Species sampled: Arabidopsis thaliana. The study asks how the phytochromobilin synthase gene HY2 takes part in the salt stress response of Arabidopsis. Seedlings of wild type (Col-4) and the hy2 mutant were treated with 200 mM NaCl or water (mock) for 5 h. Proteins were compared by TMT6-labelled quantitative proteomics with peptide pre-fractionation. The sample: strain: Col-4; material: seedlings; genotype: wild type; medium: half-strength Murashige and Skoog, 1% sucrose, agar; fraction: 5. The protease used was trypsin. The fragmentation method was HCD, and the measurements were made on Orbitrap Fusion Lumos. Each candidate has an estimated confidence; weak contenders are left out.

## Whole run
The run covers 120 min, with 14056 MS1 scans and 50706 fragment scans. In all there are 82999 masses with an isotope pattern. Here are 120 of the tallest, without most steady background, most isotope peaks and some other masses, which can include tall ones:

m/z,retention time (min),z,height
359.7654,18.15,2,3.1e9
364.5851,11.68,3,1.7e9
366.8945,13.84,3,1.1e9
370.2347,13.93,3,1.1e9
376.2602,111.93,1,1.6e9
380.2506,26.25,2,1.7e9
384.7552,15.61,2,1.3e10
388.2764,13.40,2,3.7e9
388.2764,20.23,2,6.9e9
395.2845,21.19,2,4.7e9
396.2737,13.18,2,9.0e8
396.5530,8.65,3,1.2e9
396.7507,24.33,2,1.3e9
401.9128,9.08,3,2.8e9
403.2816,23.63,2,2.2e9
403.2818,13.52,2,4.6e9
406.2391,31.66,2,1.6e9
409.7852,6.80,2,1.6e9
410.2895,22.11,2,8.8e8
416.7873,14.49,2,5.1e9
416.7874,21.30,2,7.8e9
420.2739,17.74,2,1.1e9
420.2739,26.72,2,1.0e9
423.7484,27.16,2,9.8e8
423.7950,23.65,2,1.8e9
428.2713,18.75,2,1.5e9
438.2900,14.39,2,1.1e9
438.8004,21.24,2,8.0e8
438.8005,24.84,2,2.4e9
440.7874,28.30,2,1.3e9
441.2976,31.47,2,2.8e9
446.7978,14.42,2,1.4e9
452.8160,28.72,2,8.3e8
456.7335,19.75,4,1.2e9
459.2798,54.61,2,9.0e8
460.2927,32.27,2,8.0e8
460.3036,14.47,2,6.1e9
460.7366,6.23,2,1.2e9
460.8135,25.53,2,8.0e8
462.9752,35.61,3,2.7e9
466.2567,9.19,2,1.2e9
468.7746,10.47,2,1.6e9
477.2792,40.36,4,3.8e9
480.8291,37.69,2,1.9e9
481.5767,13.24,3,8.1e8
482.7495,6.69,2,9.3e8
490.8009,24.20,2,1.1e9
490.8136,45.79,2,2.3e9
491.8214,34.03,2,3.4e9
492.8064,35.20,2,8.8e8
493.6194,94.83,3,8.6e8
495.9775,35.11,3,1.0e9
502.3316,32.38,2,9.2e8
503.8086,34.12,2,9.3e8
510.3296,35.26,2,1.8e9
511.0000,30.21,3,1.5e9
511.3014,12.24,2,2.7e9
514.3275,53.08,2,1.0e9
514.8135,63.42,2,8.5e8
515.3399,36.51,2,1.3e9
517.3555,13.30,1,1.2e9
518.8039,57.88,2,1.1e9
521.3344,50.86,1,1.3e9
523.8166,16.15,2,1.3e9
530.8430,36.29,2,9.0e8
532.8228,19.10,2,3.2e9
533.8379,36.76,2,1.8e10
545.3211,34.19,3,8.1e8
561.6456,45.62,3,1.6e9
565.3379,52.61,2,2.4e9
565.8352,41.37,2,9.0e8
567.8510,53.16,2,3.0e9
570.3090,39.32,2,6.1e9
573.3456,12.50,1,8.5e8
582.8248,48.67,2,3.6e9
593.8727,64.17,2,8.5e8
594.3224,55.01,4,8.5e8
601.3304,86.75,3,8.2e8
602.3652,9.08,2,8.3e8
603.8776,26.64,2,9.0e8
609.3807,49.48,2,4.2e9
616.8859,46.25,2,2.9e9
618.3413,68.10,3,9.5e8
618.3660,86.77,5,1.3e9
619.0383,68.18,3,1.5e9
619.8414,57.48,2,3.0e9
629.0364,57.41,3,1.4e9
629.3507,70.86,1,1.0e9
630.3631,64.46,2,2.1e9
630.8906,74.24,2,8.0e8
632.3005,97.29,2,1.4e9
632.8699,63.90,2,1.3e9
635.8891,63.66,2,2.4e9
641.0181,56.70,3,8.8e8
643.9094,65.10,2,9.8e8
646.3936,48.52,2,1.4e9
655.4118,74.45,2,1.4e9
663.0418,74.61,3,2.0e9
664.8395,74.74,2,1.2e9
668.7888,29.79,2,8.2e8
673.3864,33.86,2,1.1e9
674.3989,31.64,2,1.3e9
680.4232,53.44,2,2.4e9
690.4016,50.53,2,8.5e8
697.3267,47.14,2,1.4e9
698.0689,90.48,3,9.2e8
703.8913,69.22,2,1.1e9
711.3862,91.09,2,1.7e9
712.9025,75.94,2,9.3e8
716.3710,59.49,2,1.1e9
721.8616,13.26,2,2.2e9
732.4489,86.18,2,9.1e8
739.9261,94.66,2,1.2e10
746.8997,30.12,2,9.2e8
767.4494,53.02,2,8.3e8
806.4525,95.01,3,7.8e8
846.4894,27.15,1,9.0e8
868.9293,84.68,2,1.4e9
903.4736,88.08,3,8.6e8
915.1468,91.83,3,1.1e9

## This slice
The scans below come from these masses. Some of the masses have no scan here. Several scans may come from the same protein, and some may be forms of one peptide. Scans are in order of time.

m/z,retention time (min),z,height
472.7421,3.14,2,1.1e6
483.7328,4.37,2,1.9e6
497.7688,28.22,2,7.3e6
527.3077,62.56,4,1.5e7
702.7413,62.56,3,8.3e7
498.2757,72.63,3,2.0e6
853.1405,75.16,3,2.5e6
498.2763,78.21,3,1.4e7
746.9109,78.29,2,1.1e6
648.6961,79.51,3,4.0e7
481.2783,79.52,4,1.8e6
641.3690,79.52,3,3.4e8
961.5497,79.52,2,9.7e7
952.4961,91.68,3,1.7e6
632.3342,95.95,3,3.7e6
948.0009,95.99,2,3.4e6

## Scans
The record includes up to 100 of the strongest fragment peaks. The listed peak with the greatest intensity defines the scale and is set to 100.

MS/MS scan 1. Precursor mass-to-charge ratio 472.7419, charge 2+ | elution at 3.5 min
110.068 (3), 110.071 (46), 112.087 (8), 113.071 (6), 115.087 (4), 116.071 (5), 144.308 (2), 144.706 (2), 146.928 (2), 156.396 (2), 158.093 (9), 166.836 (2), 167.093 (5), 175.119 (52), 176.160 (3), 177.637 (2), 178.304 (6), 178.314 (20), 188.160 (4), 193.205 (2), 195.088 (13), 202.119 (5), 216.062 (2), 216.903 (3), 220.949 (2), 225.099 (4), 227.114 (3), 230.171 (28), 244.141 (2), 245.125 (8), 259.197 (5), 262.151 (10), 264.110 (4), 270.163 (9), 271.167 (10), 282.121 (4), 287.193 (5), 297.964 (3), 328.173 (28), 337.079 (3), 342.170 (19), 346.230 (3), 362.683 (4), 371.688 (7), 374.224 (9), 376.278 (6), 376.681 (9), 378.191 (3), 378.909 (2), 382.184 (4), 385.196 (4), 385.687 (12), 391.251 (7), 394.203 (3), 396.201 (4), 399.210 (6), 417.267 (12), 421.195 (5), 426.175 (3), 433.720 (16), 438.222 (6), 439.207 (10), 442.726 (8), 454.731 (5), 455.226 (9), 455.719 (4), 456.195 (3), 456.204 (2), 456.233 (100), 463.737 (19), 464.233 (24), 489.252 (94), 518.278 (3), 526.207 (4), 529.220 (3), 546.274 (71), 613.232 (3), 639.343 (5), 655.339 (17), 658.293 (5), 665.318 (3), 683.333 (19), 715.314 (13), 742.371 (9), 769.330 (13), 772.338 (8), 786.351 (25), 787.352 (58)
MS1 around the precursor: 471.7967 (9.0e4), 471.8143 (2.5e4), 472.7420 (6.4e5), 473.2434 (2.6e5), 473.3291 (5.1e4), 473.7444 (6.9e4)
Ions assigned:
y1 +R	175.119
y2 +S	262.151
y3 +H	399.210
y4 +G	456.233
y6 +SD	658.293
b1 +[TMT6plex]-G	287.193
b2 +S	374.224
b3 +D	489.252
b4 +G	546.274
b5 +H	683.333
b5++	342.170
b6++ +S	385.687
y1-NH3	158.093
y2-H2O	244.141
y2-NH3	245.125
y3-NH3	382.184
y4-H2O	438.222
y4-NH3	439.207
b5-H2O	665.318
b6-H2O++	376.681
a1	259.197
a2	346.230
a4	518.278
a5	655.339
precursor-H2O++	463.737
precursor-NH3++	464.233
int GH-CO	167.093
int GH	195.088
int HS	225.099
int GHS-H2O	264.110
int GHS	282.121
Imm-H	110.071
Imm-R-NH3	112.087
intact tag	230.171
ID: [TMT6plex]-GSDGHSR
Confidence: 99%

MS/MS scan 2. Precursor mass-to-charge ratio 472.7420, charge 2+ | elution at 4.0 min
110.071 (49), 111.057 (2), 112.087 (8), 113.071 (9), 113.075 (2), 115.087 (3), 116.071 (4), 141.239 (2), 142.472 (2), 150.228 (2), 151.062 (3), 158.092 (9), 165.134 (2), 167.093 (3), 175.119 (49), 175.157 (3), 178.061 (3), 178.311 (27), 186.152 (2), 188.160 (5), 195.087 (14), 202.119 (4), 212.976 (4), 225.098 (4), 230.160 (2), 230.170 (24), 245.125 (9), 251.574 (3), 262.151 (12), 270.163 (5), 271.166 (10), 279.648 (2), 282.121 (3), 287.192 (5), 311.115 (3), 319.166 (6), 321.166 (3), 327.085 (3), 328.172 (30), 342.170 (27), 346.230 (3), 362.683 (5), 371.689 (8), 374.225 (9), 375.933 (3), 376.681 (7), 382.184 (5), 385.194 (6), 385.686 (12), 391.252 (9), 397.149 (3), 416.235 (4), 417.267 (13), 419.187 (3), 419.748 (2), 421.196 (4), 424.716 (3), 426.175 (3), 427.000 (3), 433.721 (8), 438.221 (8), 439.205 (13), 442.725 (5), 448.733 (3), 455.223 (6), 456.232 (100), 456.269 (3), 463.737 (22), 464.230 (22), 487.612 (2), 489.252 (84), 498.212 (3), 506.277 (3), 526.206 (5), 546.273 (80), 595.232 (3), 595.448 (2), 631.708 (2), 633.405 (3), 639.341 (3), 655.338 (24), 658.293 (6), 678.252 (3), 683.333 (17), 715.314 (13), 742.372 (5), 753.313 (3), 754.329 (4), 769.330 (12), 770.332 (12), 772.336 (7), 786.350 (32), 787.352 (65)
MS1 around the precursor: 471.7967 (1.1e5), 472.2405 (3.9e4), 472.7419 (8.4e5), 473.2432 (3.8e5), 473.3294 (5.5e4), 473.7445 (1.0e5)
Same precursor as scan 1. Shared peaks include that scan's b4, b5, b5++, b6++, y1, y2, y4 and y6.
Ions assigned:
y1 +R	175.119
y2 +S	262.151
y4 +GH	456.232
y6 +SD	658.293
b1 +[TMT6plex]-G	287.192
b2 +S	374.225
b3 +D	489.252
b4 +G	546.273
b5 +H	683.333
b5++	342.170
b6++ +S	385.686
y1-NH3	158.092
y2-NH3	245.125
y3-NH3	382.184
y4-H2O	438.221
y4-NH3	439.205
b6-H2O++	376.681
a2	346.230
a5	655.338
precursor-H2O++	463.737
precursor-NH3++	464.230
int GH-CO	167.093
int GH	195.087
int HS	225.098
int GHS	282.121
int SDGH	397.149
Imm-H	110.071
Imm-R-NH3	112.087
intact tag	230.170
ID: [TMT6plex]-GSDGHSR
Confidence: 99%

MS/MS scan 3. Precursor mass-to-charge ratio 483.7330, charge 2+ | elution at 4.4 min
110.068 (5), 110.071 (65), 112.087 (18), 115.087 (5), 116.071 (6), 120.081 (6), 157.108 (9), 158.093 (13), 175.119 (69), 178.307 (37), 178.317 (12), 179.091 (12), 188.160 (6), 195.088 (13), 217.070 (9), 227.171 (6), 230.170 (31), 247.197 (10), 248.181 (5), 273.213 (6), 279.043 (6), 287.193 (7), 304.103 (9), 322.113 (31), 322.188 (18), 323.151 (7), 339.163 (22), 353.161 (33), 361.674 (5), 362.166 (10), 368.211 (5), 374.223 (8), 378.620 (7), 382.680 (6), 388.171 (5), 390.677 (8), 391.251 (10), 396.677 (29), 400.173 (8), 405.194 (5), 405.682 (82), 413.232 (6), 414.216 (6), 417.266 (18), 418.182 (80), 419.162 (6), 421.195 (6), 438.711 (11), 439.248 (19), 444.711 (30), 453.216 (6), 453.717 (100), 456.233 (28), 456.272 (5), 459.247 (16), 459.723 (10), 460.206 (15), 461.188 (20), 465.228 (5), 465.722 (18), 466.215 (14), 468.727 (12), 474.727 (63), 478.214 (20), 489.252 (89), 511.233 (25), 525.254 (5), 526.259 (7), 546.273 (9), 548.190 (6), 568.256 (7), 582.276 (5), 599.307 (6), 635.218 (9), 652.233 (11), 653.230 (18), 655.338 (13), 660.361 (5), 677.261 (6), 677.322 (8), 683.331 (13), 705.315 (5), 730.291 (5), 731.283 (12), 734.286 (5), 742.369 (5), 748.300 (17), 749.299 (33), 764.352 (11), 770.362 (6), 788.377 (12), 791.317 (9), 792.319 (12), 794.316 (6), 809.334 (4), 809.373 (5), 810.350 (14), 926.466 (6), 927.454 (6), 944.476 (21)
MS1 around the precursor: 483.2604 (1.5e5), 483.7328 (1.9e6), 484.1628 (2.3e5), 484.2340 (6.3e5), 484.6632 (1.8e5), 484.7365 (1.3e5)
Against scan 2, the neutral mass is about 21.98 Da heavier. The peaks in common include that scan's b1, b2, y1 and y4. Moved by the same mass, divided by the ion's charge: that scan's b3 to 511.233, b4 to 568.256, b5 to 705.315, b5++ to 353.161, b6++ to 396.677.
Ions assigned:
y1 +R	175.119
y4 +GHS	456.233
b1 +[TMT6plex]-G	287.193
b2 +S	374.223
b3 +D[Cation:Na]	511.233
b4 +G	568.256
b5 +H	705.315
b5++	353.161
b6++ +S	396.677
y1-H2O	157.108
y1-NH3	158.093
a5	677.322
precursor-H2O++	474.727
Imm-H	110.071
Imm-R-NH3	112.087
intact tag	230.170
ID: [TMT6plex]-GSDGHSR with a sodium ion in place of a proton (+21.982 Da) (unlocalised)
Confidence: 90%

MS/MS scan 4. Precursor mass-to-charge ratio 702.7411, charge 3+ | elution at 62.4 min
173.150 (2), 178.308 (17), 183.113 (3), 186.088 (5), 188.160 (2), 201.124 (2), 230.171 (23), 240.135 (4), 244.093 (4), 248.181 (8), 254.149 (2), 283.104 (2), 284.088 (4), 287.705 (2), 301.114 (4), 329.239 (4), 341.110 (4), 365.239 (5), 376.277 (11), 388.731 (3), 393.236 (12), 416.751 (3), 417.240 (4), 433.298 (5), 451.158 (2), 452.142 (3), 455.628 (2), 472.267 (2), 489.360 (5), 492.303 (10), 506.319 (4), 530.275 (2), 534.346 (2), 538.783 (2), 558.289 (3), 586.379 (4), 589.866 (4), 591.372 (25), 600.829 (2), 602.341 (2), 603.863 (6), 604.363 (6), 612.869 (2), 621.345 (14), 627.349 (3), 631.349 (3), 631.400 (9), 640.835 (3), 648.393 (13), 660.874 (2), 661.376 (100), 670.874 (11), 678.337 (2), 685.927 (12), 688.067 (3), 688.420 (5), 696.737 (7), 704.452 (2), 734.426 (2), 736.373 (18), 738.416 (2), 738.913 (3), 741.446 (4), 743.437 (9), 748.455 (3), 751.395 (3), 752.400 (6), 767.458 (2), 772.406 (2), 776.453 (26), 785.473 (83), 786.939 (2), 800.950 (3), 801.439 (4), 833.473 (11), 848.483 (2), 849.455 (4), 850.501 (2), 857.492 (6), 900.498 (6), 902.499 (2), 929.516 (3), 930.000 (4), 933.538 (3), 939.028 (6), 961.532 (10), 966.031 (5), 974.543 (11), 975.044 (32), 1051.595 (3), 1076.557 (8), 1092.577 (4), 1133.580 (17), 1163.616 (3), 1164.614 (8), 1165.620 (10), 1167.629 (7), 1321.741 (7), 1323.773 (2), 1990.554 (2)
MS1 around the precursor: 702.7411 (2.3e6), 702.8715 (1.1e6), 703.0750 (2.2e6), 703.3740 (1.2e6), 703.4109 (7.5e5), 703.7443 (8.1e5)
Ions assigned:
y1 +K[TMT6plex]	376.277
y2 +G	433.298
y3 +T	534.346
y4 +P	631.400
y5 +G	688.420
y6 +P	785.473
y7 +D	900.498
y9++ +LK[TMT6plex]	685.927
y10++ +D	743.437
y11++ +D	800.950
y12++ +I	857.492
b1 +[TMT6plex]-Y	393.236
b2 +I	506.319
b3 +D	621.345
b4 +D	736.373
b5 +L	849.455
b6++ +K[TMT6plex]	603.863
b7 +D	1321.741
b7++	661.376
b9++ +PG	738.416
b10++ +P	786.939
y6-H2O	767.458
y10-H2O++	734.426
y12-H2O++	848.483
a1	365.239
precursor-H2O+++	696.737
int DLK[TMT6plex]	586.379
intact tag	230.171
b6++ 13C	604.363
b9++ 13C	738.913
ID: [TMT6plex]-YIDDLK[TMT6plex]DPGPTGK[TMT6plex]
Confidence: 99%

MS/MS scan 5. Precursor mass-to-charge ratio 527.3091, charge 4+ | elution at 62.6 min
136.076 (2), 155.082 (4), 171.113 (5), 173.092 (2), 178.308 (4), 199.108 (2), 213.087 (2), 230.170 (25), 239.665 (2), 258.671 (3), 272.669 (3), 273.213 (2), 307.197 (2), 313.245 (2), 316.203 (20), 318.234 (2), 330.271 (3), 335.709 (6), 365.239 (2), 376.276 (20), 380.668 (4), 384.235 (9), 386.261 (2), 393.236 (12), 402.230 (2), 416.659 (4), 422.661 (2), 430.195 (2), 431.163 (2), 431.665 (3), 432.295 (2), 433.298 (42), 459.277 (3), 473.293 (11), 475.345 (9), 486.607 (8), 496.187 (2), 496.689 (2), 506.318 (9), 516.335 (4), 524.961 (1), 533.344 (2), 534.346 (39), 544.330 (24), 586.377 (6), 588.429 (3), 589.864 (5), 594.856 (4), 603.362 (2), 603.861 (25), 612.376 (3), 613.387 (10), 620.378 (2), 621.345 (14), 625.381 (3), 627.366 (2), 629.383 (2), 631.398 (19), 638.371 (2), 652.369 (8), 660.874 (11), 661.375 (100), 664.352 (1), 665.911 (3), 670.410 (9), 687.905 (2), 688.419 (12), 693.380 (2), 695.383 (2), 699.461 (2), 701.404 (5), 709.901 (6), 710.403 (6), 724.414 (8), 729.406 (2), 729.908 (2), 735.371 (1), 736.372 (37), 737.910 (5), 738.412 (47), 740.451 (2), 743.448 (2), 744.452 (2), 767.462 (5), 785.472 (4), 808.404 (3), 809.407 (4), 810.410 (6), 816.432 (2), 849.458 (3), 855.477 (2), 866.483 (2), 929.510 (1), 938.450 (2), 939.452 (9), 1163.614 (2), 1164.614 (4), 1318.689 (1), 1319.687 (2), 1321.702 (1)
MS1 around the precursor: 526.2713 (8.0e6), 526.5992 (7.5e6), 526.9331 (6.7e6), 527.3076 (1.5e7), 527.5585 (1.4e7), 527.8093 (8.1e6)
The same neutral mass as scan 4, at another charge and at about the same time. Recurring here: scan 4's b7++, b9++, y1, y2, y3, y4, y5 and y6.
Ions assigned:
y1 +K[TMT6plex]	376.276
y2 +G	433.298
y3 +T	534.346
y4 +P	631.398
y4++	316.203
y5 +G	688.419
y6 +P	785.472
y8++ +K[TMT6plex]D	629.383
b1 +[TMT6plex]-Y	393.236
b2 +I	506.318
b3 +D	621.345
b4 +D	736.372
b5 +L	849.458
b6++ +K[TMT6plex]	603.861
b7++ +D	661.375
b8++ +P	709.901
b9++ +G	738.412
y3-H2O	516.335
y3-H2O++	258.671
y4-H2O	613.387
y4-H2O++	307.197
y5-H2O	670.410
y5-H2O++	335.709
y6-H2O	767.462
y6-H2O++	384.235
y8-H2O++	620.378
b6-H2O++	594.856
b7-H2O++	652.369
b9-H2O++	729.406
a1	365.239
int PG	155.082
int PT-CO	171.113
int PT	199.108
int DP	213.087
int K[TMT6plex]D	473.293
int DLK[TMT6plex]	586.377
int K[TMT6plex]DPG	627.366
int DDLK[TMT6plex]	701.404
Imm-Y	136.076
intact tag	230.170
b8++ 13C	710.403
b9-H2O++ 13C	729.908
ID: [TMT6plex]-YIDDLK[TMT6plex]DPGPTGK[TMT6plex]
Confidence: 99%

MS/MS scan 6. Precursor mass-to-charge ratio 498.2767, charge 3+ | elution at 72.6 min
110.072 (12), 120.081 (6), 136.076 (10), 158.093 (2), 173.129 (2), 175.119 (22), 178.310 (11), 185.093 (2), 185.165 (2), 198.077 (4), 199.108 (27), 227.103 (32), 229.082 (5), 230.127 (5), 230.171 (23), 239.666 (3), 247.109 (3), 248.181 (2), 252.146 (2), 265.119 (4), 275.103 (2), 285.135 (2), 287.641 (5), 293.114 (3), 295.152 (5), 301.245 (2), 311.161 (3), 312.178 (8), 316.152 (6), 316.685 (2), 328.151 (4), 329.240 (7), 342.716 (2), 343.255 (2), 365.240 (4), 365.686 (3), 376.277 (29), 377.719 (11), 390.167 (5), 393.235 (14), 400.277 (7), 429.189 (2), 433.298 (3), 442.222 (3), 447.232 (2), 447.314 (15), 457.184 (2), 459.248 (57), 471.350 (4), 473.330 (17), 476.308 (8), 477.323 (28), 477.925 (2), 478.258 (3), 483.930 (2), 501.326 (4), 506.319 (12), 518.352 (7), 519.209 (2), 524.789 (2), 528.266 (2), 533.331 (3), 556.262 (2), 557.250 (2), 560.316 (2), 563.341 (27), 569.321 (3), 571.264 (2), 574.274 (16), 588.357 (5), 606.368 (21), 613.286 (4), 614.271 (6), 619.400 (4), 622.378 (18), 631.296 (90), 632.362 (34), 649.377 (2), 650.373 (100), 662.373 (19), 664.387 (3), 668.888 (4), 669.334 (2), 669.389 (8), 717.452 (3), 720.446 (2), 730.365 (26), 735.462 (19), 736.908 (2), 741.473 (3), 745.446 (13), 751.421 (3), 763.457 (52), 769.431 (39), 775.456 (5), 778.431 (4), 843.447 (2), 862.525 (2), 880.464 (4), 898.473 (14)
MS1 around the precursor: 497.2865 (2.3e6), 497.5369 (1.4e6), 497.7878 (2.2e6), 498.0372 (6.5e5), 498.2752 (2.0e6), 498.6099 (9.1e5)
Ions assigned:
y1 +R	175.119
y2 +H	312.178
y3 +F	459.248
y3++	230.127
y4 +D	574.274
y4++	287.641
y5 +G	631.296
y5++	316.152
y6 +V	730.365
y6++	365.686
y7 +L	843.447
b1 +[TMT6plex]-Y	393.235
b2 +I	506.319
b3 +G	563.341
b4 +S	650.373
b5 +L	763.457
b6 +V	862.525
y1-NH3	158.093
y2-NH3	295.152
y3-NH3	442.222
y4-H2O	556.262
y4-NH3	557.250
y5-H2O	613.286
y5-NH3	614.271
b4-H2O	632.362
b5-H2O	745.446
a1	365.240
a4	622.378
a5	735.462
int FH	285.135
int GDFH	457.184
Imm-H	110.072
Imm-F	120.081
Imm-Y	136.076
intact tag	230.171
ID: [TMT6plex]-YIGSLVGDFHR
Confidence: 99%

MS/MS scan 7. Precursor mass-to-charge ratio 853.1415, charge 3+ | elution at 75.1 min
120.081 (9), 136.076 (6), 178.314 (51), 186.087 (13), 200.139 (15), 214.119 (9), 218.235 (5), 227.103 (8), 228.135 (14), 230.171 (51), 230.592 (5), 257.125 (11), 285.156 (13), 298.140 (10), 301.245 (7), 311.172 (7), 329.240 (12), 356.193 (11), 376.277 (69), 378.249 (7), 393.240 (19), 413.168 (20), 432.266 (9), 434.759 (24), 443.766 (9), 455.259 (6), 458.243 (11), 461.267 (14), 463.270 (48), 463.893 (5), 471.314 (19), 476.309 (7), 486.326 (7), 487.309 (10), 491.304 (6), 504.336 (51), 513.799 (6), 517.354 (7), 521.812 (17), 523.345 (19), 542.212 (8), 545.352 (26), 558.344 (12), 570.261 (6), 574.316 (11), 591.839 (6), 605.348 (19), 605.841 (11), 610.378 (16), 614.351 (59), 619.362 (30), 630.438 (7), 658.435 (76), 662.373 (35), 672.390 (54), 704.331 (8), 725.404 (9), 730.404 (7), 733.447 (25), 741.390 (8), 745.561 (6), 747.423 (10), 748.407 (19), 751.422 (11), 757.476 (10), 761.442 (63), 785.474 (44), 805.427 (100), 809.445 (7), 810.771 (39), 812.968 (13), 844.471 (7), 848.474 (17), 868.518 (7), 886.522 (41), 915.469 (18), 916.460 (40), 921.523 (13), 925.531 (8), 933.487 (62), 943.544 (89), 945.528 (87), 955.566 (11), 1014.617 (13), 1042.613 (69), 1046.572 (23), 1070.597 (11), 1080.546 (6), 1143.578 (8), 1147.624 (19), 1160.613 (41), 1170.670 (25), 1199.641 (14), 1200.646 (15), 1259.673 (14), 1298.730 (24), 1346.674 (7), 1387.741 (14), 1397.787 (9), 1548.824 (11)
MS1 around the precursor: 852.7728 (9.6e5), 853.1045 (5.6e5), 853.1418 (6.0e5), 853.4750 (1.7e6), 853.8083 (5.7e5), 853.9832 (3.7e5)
Ions assigned:
y1 +K[TMT6plex]	376.277
y2 +Q	504.336
y3 +D	619.362
y4 +E	748.407
y5 +G	805.427
y6 +Q	933.487
y7 +I	1046.572
y8 +N	1160.613
y9 +V	1259.673
y11 +GA	1387.741
b3 +[TMT6plex]-AGI	471.314
b4 +S	558.344
b5 +N	672.390
b6 +L	785.474
b7 +T	886.522
b8 +G	943.544
b9 +V	1042.613
b10 +Q	1170.670
b12 +GA	1298.730
b13 +V	1397.787
y2-H2O	486.326
y2-NH3	487.309
y6-H2O	915.469
y6-NH3	916.460
y6-H2O++	458.243
y8-NH3	1143.578
b7-H2O	868.518
b8-H2O	925.531
a6	757.476
a9	1014.617
int QG	186.087
int NL-CO	200.139
int VN	214.119
int NL	228.135
int QGA	257.125
int GVQ	285.156
int NIQ	356.193
int VNIQ	455.259
intact tag	230.171
ID: [TMT6plex]-AGISNLTGVQGAVNIQGEDQK[TMT6plex]
Confidence: 99%

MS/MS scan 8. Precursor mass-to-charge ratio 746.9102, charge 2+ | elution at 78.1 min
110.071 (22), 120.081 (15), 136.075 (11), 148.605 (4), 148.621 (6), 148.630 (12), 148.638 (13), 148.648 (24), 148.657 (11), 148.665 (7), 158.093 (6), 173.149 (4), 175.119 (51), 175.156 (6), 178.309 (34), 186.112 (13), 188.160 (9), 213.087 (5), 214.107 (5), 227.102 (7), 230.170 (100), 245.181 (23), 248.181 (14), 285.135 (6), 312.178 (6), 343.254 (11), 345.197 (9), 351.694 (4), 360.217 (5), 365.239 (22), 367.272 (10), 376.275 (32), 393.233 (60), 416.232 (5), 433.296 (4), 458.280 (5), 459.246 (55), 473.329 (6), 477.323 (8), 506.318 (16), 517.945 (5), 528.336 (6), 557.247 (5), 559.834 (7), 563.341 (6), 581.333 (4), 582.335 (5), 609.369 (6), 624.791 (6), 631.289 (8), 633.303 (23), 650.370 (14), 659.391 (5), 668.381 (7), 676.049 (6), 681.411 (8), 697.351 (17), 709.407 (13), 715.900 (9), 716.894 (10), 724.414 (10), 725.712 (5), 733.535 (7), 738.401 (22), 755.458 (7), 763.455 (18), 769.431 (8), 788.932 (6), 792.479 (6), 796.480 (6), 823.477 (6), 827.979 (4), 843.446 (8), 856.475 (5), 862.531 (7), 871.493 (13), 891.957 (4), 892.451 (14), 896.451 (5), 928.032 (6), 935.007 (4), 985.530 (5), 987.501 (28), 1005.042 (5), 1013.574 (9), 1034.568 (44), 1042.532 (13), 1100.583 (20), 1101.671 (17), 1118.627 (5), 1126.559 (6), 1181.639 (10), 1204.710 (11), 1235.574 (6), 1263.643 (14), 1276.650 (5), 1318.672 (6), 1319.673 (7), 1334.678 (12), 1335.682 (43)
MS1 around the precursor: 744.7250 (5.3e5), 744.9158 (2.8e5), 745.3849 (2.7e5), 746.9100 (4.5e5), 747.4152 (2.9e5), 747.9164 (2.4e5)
The same neutral mass as scan 6, at another charge, but 5 min later. Shared peaks include that scan's b4, b5, b6, y1, y2, y3, y5 and y7.
Ions assigned:
y1 +R	175.119
y2 +H	312.178
y3 +F	459.246
y5 +GD	631.289
y7 +LV	843.446
y9 +GS	987.501
y10 +I	1100.583
b1 +[TMT6plex]-Y	393.233
b2 +I	506.318
b3 +G	563.341
b4 +S	650.370
b5 +L	763.455
b6 +V	862.531
b8 +GD	1034.568
b9 +F	1181.639
y1-NH3	158.093
y4-NH3	557.247
a1	365.239
precursor-NH3++	738.401
Imm-H	110.071
Imm-F	120.081
Imm-Y	136.075
intact tag	230.170
ID: [TMT6plex]-YIGSLVGDFHR
Confidence: 99%
Probably co-isolated: [TMT6plex]-EGPPVFEQPEMTYEK[TMT6plex] (3+, m/z 747.05): y1 376.275, b2 416.232, y3 668.381, b5 709.407, y4 769.431, b6 856.475, y7 1126.559

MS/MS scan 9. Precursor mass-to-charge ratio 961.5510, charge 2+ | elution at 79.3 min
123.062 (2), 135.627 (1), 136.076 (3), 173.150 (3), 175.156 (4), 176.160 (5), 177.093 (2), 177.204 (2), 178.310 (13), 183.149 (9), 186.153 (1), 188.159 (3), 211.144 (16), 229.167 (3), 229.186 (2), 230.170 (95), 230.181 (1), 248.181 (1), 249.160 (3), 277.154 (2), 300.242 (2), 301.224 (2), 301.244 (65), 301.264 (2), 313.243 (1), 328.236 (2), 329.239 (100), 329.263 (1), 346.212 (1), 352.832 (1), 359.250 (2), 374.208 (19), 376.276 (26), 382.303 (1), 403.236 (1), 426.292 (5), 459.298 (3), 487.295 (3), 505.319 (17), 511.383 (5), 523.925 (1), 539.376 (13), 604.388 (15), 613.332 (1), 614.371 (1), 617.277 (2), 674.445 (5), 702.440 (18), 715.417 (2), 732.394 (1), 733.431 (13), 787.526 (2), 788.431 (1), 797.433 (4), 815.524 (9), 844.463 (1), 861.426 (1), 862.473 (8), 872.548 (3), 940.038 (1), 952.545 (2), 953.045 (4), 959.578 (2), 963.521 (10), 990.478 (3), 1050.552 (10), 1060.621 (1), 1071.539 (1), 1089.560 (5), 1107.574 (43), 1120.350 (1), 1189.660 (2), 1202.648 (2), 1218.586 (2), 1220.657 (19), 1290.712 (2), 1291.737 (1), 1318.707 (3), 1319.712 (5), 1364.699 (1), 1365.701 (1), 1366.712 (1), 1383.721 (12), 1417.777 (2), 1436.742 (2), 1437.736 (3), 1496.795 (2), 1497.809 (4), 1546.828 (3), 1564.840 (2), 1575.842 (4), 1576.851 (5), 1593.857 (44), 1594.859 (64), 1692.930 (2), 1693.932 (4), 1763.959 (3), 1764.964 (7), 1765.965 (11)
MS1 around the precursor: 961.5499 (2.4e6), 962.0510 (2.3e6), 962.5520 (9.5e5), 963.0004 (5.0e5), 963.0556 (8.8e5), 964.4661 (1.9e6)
Ions assigned:
y1 +K[TMT6plex]	376.276
y2 +E	505.319
y3 +V	604.388
y4 +E	733.431
y5 +E	862.473
y6 +T	963.521
y7 +S	1050.552
y8 +G	1107.574
y9 +I	1220.657
y10 +Y	1383.721
y11 +L	1496.795
y12 +P	1593.857
y12++	797.433
b1 +[TMT6plex]-V	329.239
b2 +P	426.292
b3 +L	539.376
b4 +Y	702.440
b5 +I	815.524
b6 +G	872.548
b7 +S	959.578
b8 +T	1060.621
b9 +E	1189.660
b10 +E	1318.707
b11 +V	1417.777
b12 +E	1546.828
y1-NH3	359.250
y4-H2O	715.417
y5-H2O	844.463
y8-H2O	1089.560
y9-H2O	1202.648
y10-H2O	1365.701
y12-H2O	1575.842
y12-H2O++	788.431
a1	301.244
a3	511.383
a4	674.445
a5	787.526
a10	1290.712
precursor-H2O++	952.545
int PL-CO	183.149
int PL	211.144
int LY-CO	249.160
int LY	277.154
int PLY	374.208
int PLYI	487.295
Imm-Y	136.076
intact tag	230.170
precursor-H2O++ 13C	953.045
b10 13C	1319.712
y10-H2O 13C	1366.712
y12-H2O 13C	1576.851
y12 13C	1594.859
ID: [TMT6plex]-VPLYIGSTEEVEK[TMT6plex]
Confidence: 99%

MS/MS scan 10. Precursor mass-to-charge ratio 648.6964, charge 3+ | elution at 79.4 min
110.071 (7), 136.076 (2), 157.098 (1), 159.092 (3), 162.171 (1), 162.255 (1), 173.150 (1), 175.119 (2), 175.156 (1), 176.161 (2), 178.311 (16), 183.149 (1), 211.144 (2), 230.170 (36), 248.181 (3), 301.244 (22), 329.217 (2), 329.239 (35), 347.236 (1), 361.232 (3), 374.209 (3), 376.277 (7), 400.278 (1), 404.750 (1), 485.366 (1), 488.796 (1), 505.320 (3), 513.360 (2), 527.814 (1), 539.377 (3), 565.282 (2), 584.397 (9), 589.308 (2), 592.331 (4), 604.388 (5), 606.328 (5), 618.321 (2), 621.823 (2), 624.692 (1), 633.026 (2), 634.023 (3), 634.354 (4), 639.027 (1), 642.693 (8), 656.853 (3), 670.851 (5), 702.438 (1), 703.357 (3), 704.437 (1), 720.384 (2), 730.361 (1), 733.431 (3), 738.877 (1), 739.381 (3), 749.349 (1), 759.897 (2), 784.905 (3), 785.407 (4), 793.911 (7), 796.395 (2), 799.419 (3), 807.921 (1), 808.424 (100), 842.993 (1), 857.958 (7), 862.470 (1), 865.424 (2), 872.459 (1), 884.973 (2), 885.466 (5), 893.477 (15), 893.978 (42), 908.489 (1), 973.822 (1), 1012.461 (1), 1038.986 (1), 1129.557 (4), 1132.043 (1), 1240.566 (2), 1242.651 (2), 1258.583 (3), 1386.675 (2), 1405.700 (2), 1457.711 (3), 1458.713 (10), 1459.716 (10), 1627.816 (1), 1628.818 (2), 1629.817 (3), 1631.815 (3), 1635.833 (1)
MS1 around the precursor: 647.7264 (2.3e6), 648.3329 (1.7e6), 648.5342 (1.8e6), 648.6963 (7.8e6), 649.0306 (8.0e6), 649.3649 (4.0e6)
Against scan 9, the neutral mass is about 21.98 Da heavier. Recurring here: scan 9's b1, b3, b4, y1, y2, y3 and y4. Shifted by that mass, divided by the ion's charge: scan 9's y8 to 1129.557, y9 to 1242.651, y10 to 1405.700, y12++ to 808.424.
Ions assigned:
y1 +K[TMT6plex]	376.277
y2 +E	505.320
y3 +V	604.388
y4 +E	733.431
y8	1129.557
y8++	565.282
y9 +I	1242.651
y9++	621.823
y10 +Y	1405.700
y10++	703.357
y11++ +L	759.897
y12++ +P	808.424
b1 +[TMT6plex]-V	329.239
b3 +PL	539.377
b4 +Y	702.438
y12-H2O++	799.419
a1	301.244
precursor-H2O+++	642.693
int PL-CO	183.149
int PL	211.144
int PLY	374.209
Imm-Y	136.076
intact tag	230.170
ID: [TMT6plex]-VPLYIGSTEEVEK[TMT6plex] and a sodium ion in place of a proton (+21.982 Da), position not fixed by the fragments
Confidence: 90%

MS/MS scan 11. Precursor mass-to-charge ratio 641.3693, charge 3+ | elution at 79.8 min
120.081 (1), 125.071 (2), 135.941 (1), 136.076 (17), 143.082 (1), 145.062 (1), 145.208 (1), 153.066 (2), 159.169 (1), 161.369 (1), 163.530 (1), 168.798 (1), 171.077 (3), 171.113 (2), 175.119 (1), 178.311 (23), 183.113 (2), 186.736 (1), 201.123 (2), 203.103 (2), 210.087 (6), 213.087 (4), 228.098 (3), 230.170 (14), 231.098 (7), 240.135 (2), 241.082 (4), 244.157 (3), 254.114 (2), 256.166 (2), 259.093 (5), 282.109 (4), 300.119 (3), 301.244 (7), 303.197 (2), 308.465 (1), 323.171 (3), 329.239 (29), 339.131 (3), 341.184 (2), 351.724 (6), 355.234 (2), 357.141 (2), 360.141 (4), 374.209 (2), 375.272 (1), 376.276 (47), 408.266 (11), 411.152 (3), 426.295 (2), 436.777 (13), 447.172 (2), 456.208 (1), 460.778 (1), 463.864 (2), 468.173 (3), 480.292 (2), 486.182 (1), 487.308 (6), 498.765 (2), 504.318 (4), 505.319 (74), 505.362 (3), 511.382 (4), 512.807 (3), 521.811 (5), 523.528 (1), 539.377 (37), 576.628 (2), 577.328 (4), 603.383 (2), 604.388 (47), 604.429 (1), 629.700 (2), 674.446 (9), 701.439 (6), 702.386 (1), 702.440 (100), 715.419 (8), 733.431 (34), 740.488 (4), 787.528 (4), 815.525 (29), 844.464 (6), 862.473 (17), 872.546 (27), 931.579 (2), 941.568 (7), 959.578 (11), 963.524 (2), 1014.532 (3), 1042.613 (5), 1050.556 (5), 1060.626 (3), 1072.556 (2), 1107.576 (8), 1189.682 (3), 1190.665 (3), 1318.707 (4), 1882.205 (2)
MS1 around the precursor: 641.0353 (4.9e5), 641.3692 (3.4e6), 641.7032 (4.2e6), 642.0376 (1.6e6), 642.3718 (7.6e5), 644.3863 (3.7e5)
Same neutral mass as scan 9, in a different charge state and at about the same time. Shared peaks include that scan's y1, y2, y3, y4, y5, y6, y7 and y8.
Ions assigned:
y1 +K[TMT6plex]	376.276
y2 +E	505.319
y3 +V	604.388
y4 +E	733.431
y5 +E	862.473
y6 +T	963.524
y7 +S	1050.556
y8 +G	1107.576
b1 +[TMT6plex]-V	329.239
b2 +P	426.295
b3 +L	539.377
b4 +Y	702.440
b5 +I	815.525
b6 +G	872.546
b7 +S	959.578
b8 +T	1060.626
b10 +EE	1318.707
y2-H2O	487.308
y2-H2O++	244.157
y4-H2O	715.419
y5-H2O	844.464
b7-H2O	941.568
b8-H2O	1042.613
a1	301.244
a3	511.382
a4	674.446
a5	787.528
a7	931.579
int GS	145.062
int IG	171.113
int TE-CO	203.103
int TE-H2O	213.087
int TE	231.098
int EE-H2O	241.082
int EE	259.093
int TEE	360.141
int PLY	374.209
int STEE	447.172
Imm-Y	136.076
intact tag	230.170
ID: [TMT6plex]-VPLYIGSTEEVEK[TMT6plex]
Confidence: 99%

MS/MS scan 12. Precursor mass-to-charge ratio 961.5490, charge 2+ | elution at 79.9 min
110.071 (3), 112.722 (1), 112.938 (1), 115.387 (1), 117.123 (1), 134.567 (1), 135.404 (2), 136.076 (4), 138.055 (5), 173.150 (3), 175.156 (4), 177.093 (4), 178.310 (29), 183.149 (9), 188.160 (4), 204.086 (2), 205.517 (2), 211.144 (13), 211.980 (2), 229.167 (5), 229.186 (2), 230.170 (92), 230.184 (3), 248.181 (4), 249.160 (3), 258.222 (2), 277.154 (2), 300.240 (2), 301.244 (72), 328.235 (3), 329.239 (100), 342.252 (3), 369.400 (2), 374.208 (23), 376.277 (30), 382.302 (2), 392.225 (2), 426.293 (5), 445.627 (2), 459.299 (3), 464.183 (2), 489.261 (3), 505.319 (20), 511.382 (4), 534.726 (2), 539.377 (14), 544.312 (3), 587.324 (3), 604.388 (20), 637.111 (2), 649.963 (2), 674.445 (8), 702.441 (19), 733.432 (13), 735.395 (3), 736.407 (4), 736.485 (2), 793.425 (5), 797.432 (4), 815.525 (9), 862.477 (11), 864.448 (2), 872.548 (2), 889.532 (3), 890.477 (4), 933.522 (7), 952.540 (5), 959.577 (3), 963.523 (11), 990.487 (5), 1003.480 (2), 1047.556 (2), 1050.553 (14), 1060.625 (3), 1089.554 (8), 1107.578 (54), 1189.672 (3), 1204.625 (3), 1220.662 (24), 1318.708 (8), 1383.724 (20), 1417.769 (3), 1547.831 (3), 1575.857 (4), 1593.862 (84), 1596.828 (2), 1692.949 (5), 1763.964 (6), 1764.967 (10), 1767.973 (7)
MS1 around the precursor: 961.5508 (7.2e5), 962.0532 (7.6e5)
The same neutral mass as scan 11, at another charge and at about the same time. Recurring here: that scan's y1, y2, y3, y4, y5, y6, y7 and y8.
Ions assigned:
y1 +K[TMT6plex]	376.277
y2 +E	505.319
y3 +V	604.388
y4 +E	733.432
y5 +E	862.477
y6 +T	963.523
y7 +S	1050.553
y8 +G	1107.578
y9 +I	1220.662
y10 +Y	1383.724
y12 +PL	1593.862
y12++	797.432
b1 +[TMT6plex]-V	329.239
b2 +P	426.293
b3 +L	539.377
b4 +Y	702.441
b5 +I	815.525
b6 +G	872.548
b7 +S	959.577
b8 +T	1060.625
b9 +E	1189.672
b10 +E	1318.708
b11 +V	1417.769
y12-H2O	1575.857
a1	301.244
a3	511.382
a4	674.445
precursor-H2O++	952.540
int PL-CO	183.149
int PL	211.144
int LY-CO	249.160
int LY	277.154
int PLY	374.208
int PLYIG	544.312
Imm-Y	136.076
intact tag	230.170
ID: [TMT6plex]-VPLYIGSTEEVEK[TMT6plex]
Confidence: 99%

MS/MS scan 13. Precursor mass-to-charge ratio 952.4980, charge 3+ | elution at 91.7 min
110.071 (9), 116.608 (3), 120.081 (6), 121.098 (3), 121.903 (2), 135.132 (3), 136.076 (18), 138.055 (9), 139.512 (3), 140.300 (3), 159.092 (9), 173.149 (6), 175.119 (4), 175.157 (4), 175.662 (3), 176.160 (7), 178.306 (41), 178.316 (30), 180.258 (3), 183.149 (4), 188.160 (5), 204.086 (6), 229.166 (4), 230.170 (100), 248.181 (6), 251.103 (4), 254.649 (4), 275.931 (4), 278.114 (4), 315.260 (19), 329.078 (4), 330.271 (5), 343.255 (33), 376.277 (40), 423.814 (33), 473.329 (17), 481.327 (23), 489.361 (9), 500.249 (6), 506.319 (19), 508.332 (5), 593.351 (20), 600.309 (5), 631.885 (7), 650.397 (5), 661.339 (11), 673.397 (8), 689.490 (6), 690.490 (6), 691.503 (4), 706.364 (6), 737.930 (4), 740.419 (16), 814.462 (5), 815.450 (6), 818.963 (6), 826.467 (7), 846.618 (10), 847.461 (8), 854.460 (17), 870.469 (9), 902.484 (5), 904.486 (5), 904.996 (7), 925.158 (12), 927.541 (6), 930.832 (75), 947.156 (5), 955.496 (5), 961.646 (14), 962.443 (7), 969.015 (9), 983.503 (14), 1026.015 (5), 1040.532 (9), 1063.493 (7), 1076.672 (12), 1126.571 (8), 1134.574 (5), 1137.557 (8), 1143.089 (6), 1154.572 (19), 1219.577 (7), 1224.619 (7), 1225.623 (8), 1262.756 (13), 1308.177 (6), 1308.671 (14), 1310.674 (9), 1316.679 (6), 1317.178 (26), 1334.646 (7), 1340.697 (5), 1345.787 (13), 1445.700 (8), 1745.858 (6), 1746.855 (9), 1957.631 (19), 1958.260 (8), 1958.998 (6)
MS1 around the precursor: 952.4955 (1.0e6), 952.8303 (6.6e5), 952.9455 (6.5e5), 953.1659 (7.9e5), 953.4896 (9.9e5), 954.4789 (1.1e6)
Ions assigned:
y1 +K[TMT6plex]	376.277
y2 +L	489.361
y3 +K[TMT6plex]	846.618
y3++	423.814
y4 +D	961.646
y4++	481.327
y5 +D	1076.672
y6 +W	1262.756
y6++	631.885
b1 +[TMT6plex]-I	343.255
b2 +Y	506.319
b3 +S	593.351
b4 +F	740.419
b5 +N	854.460
b6 +E	983.503
b7 +G	1040.532
b8 +N	1154.572
b10 +YQ	1445.700
y7-CH4SO	1345.787
a1	315.260
a5	826.467
a8	1126.571
precursor-CH4SO+++	930.832
Imm-F	120.081
Imm-Y	136.076
Imm-W	159.092
intact tag	230.170
ID: [TMT6plex]-IYSFNEGNYQM[Oxidation]WDDK[TMT6plex]LK[TMT6plex] selected as M+1
Confidence: 99%

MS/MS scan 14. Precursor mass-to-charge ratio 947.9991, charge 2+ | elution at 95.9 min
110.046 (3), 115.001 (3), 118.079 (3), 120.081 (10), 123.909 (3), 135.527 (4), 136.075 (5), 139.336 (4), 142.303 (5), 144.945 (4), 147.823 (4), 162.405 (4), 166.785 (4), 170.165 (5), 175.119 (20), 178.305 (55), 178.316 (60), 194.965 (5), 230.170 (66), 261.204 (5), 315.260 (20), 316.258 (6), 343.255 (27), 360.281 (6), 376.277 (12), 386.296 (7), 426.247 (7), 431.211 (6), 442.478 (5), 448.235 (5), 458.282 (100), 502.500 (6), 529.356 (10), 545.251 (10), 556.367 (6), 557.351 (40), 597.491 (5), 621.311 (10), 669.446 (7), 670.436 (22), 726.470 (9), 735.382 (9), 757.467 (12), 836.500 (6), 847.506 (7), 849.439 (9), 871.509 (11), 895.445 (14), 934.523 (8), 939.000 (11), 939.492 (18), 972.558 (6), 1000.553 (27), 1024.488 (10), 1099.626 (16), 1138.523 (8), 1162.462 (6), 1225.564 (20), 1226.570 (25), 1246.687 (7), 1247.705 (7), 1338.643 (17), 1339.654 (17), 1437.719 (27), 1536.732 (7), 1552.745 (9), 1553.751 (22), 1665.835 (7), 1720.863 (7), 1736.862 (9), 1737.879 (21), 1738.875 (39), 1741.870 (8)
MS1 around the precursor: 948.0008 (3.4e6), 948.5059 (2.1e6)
Ions assigned:
y1 +R	175.119
y3 +C[Carbamidomethyl]L	448.235
y7	895.445
y8 +E	1024.488
y9 +N	1138.523
y10 +S	1225.564
y11 +I	1338.643
y12 +V	1437.719
y13 +D	1552.745
b1 +[TMT6plex]-L	343.255
b2 +D	458.282
b3 +V	557.351
b4 +I	670.436
b5 +S	757.467
b6 +N	871.509
b7 +E	1000.553
b8 +V	1099.626
b9 +F	1246.687
y3-NH3	431.211
y4-NH3	545.251
a1	315.260
a3	529.356
a7	972.558
precursor-H2O++	939.000
precursor-NH3++	939.492
Imm-F	120.081
intact tag	230.170
y10 13C	1226.570
y11 13C	1339.654
ID: [TMT6plex]-LDVISNEVFSNC[Carbamidomethyl]LR
Confidence: 99%

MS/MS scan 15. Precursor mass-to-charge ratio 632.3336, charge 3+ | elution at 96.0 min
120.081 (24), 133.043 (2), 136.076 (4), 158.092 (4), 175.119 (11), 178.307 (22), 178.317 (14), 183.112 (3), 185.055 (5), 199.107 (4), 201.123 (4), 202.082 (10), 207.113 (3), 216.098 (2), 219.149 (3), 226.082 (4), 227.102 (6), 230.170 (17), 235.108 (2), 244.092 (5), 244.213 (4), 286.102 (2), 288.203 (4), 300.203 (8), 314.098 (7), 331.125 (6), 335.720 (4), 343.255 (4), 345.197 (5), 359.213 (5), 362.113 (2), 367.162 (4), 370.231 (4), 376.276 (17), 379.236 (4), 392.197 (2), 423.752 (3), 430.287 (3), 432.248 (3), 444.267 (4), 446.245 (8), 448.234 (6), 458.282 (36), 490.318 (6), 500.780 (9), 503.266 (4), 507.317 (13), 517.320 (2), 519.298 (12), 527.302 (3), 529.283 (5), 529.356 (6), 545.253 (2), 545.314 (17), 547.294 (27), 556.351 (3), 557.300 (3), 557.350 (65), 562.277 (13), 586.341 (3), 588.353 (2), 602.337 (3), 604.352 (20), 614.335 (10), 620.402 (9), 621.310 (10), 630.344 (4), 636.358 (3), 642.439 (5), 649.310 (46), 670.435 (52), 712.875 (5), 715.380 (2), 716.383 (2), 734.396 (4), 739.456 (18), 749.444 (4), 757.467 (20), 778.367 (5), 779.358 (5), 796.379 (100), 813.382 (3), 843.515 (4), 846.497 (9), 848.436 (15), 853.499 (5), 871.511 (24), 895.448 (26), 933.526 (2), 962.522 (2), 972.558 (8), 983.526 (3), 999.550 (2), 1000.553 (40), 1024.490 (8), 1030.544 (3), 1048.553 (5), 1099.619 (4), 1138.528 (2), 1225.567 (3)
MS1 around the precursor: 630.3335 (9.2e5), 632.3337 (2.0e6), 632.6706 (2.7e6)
The same neutral mass as scan 14, in a different charge state and at about the same time. Recurring here: that scan's b7, b8, y1, y3, y7, y8, y9 and y10.
Ions assigned:
y1 +R	175.119
y2 +L	288.203
y3 +C[Carbamidomethyl]	448.234
y4 +N	562.277
y5 +S	649.310
y6 +F	796.379
y7 +V	895.448
y8 +E	1024.490
y9 +N	1138.528
y10 +S	1225.567
b1 +[TMT6plex]-L	343.255
b2 +D	458.282
b3 +V	557.350
b4 +I	670.435
b5 +S	757.467
b6 +N	871.511
b7 +E	1000.553
b8 +V	1099.619
y1-NH3	158.092
y4-NH3	545.253
y6-H2O	778.367
y6-NH3	779.358
b5-H2O	739.456
b6-H2O	853.499
b7-NH3	983.526
a2	430.287
a3	529.356
a4	642.439
a6	843.515
a7	972.558
int IS-H2O	183.112
int IS	201.123
int SN	202.082
int FS-CO	207.113
int NE-CO	216.098
int NE-H2O	226.082
int FS	235.108
int NE	244.092
int SNE	331.125
int SNC[Carbamidomethyl]	362.113
Imm-F	120.081
Imm-C(cam)	133.043
intact tag	230.170
ID: [TMT6plex]-LDVISNEVFSNC[Carbamidomethyl]LR
Confidence: 99%
Probably co-isolated: [TMT6plex]-FEDLNLSPELMK[TMT6plex] (3+, m/z 632.02): y1 376.276, y2 507.317, y3 620.402, b3 621.310, b4 734.396, y4 749.444, y5 846.497, b5 848.436, y6 933.526, b7 1048.553

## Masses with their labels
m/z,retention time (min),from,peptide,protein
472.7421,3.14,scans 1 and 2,[TMT6plex]-GSDGHSR,CFBP1
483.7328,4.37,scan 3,[TMT6plex]-GSDGHSR with a sodium ion in place of a proton (+21.982 Da); the site is not settled,CFBP1
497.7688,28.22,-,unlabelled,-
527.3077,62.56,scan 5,[TMT6plex]-YIDDLK[TMT6plex]DPGPTGK[TMT6plex],CFBP1
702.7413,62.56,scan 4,[TMT6plex]-YIDDLK[TMT6plex]DPGPTGK[TMT6plex],CFBP1
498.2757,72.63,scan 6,[TMT6plex]-YIGSLVGDFHR,CFBP1
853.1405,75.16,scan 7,[TMT6plex]-AGISNLTGVQGAVNIQGEDQK[TMT6plex],CFBP1
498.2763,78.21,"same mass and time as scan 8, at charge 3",[TMT6plex]-YIGSLVGDFHR,CFBP1
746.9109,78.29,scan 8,[TMT6plex]-YIGSLVGDFHR,CFBP1
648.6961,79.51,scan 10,"[TMT6plex]-VPLYIGSTEEVEK[TMT6plex] plus a sodium ion in place of a proton (+21.982 Da), site not determined",CFBP1
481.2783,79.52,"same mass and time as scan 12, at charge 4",[TMT6plex]-VPLYIGSTEEVEK[TMT6plex],CFBP1
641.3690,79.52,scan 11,[TMT6plex]-VPLYIGSTEEVEK[TMT6plex],CFBP1
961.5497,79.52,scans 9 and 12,[TMT6plex]-VPLYIGSTEEVEK[TMT6plex],CFBP1
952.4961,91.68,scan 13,[TMT6plex]-IYSFNEGNYQM[Oxidation]WDDK[TMT6plex]LK[TMT6plex] selected as M+1,CFBP1
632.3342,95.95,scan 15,[TMT6plex]-LDVISNEVFSNC[Carbamidomethyl]LR,CFBP1
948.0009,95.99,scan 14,[TMT6plex]-LDVISNEVFSNC[Carbamidomethyl]LR,CFBP1

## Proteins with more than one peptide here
- Scans 1, 2, 3, 4, 5, 6, 7, 8, 9, 10, 11, 12, 13, 14 and 15: 7 peptides of Fructose-1,6-bisphosphatase 1, chloroplastic (CFBP1, P25851). These scans cover residues 121-141, 143-156, 293-309, 311-323, 329-339, 380-386 and 399-411 of its 417 residues.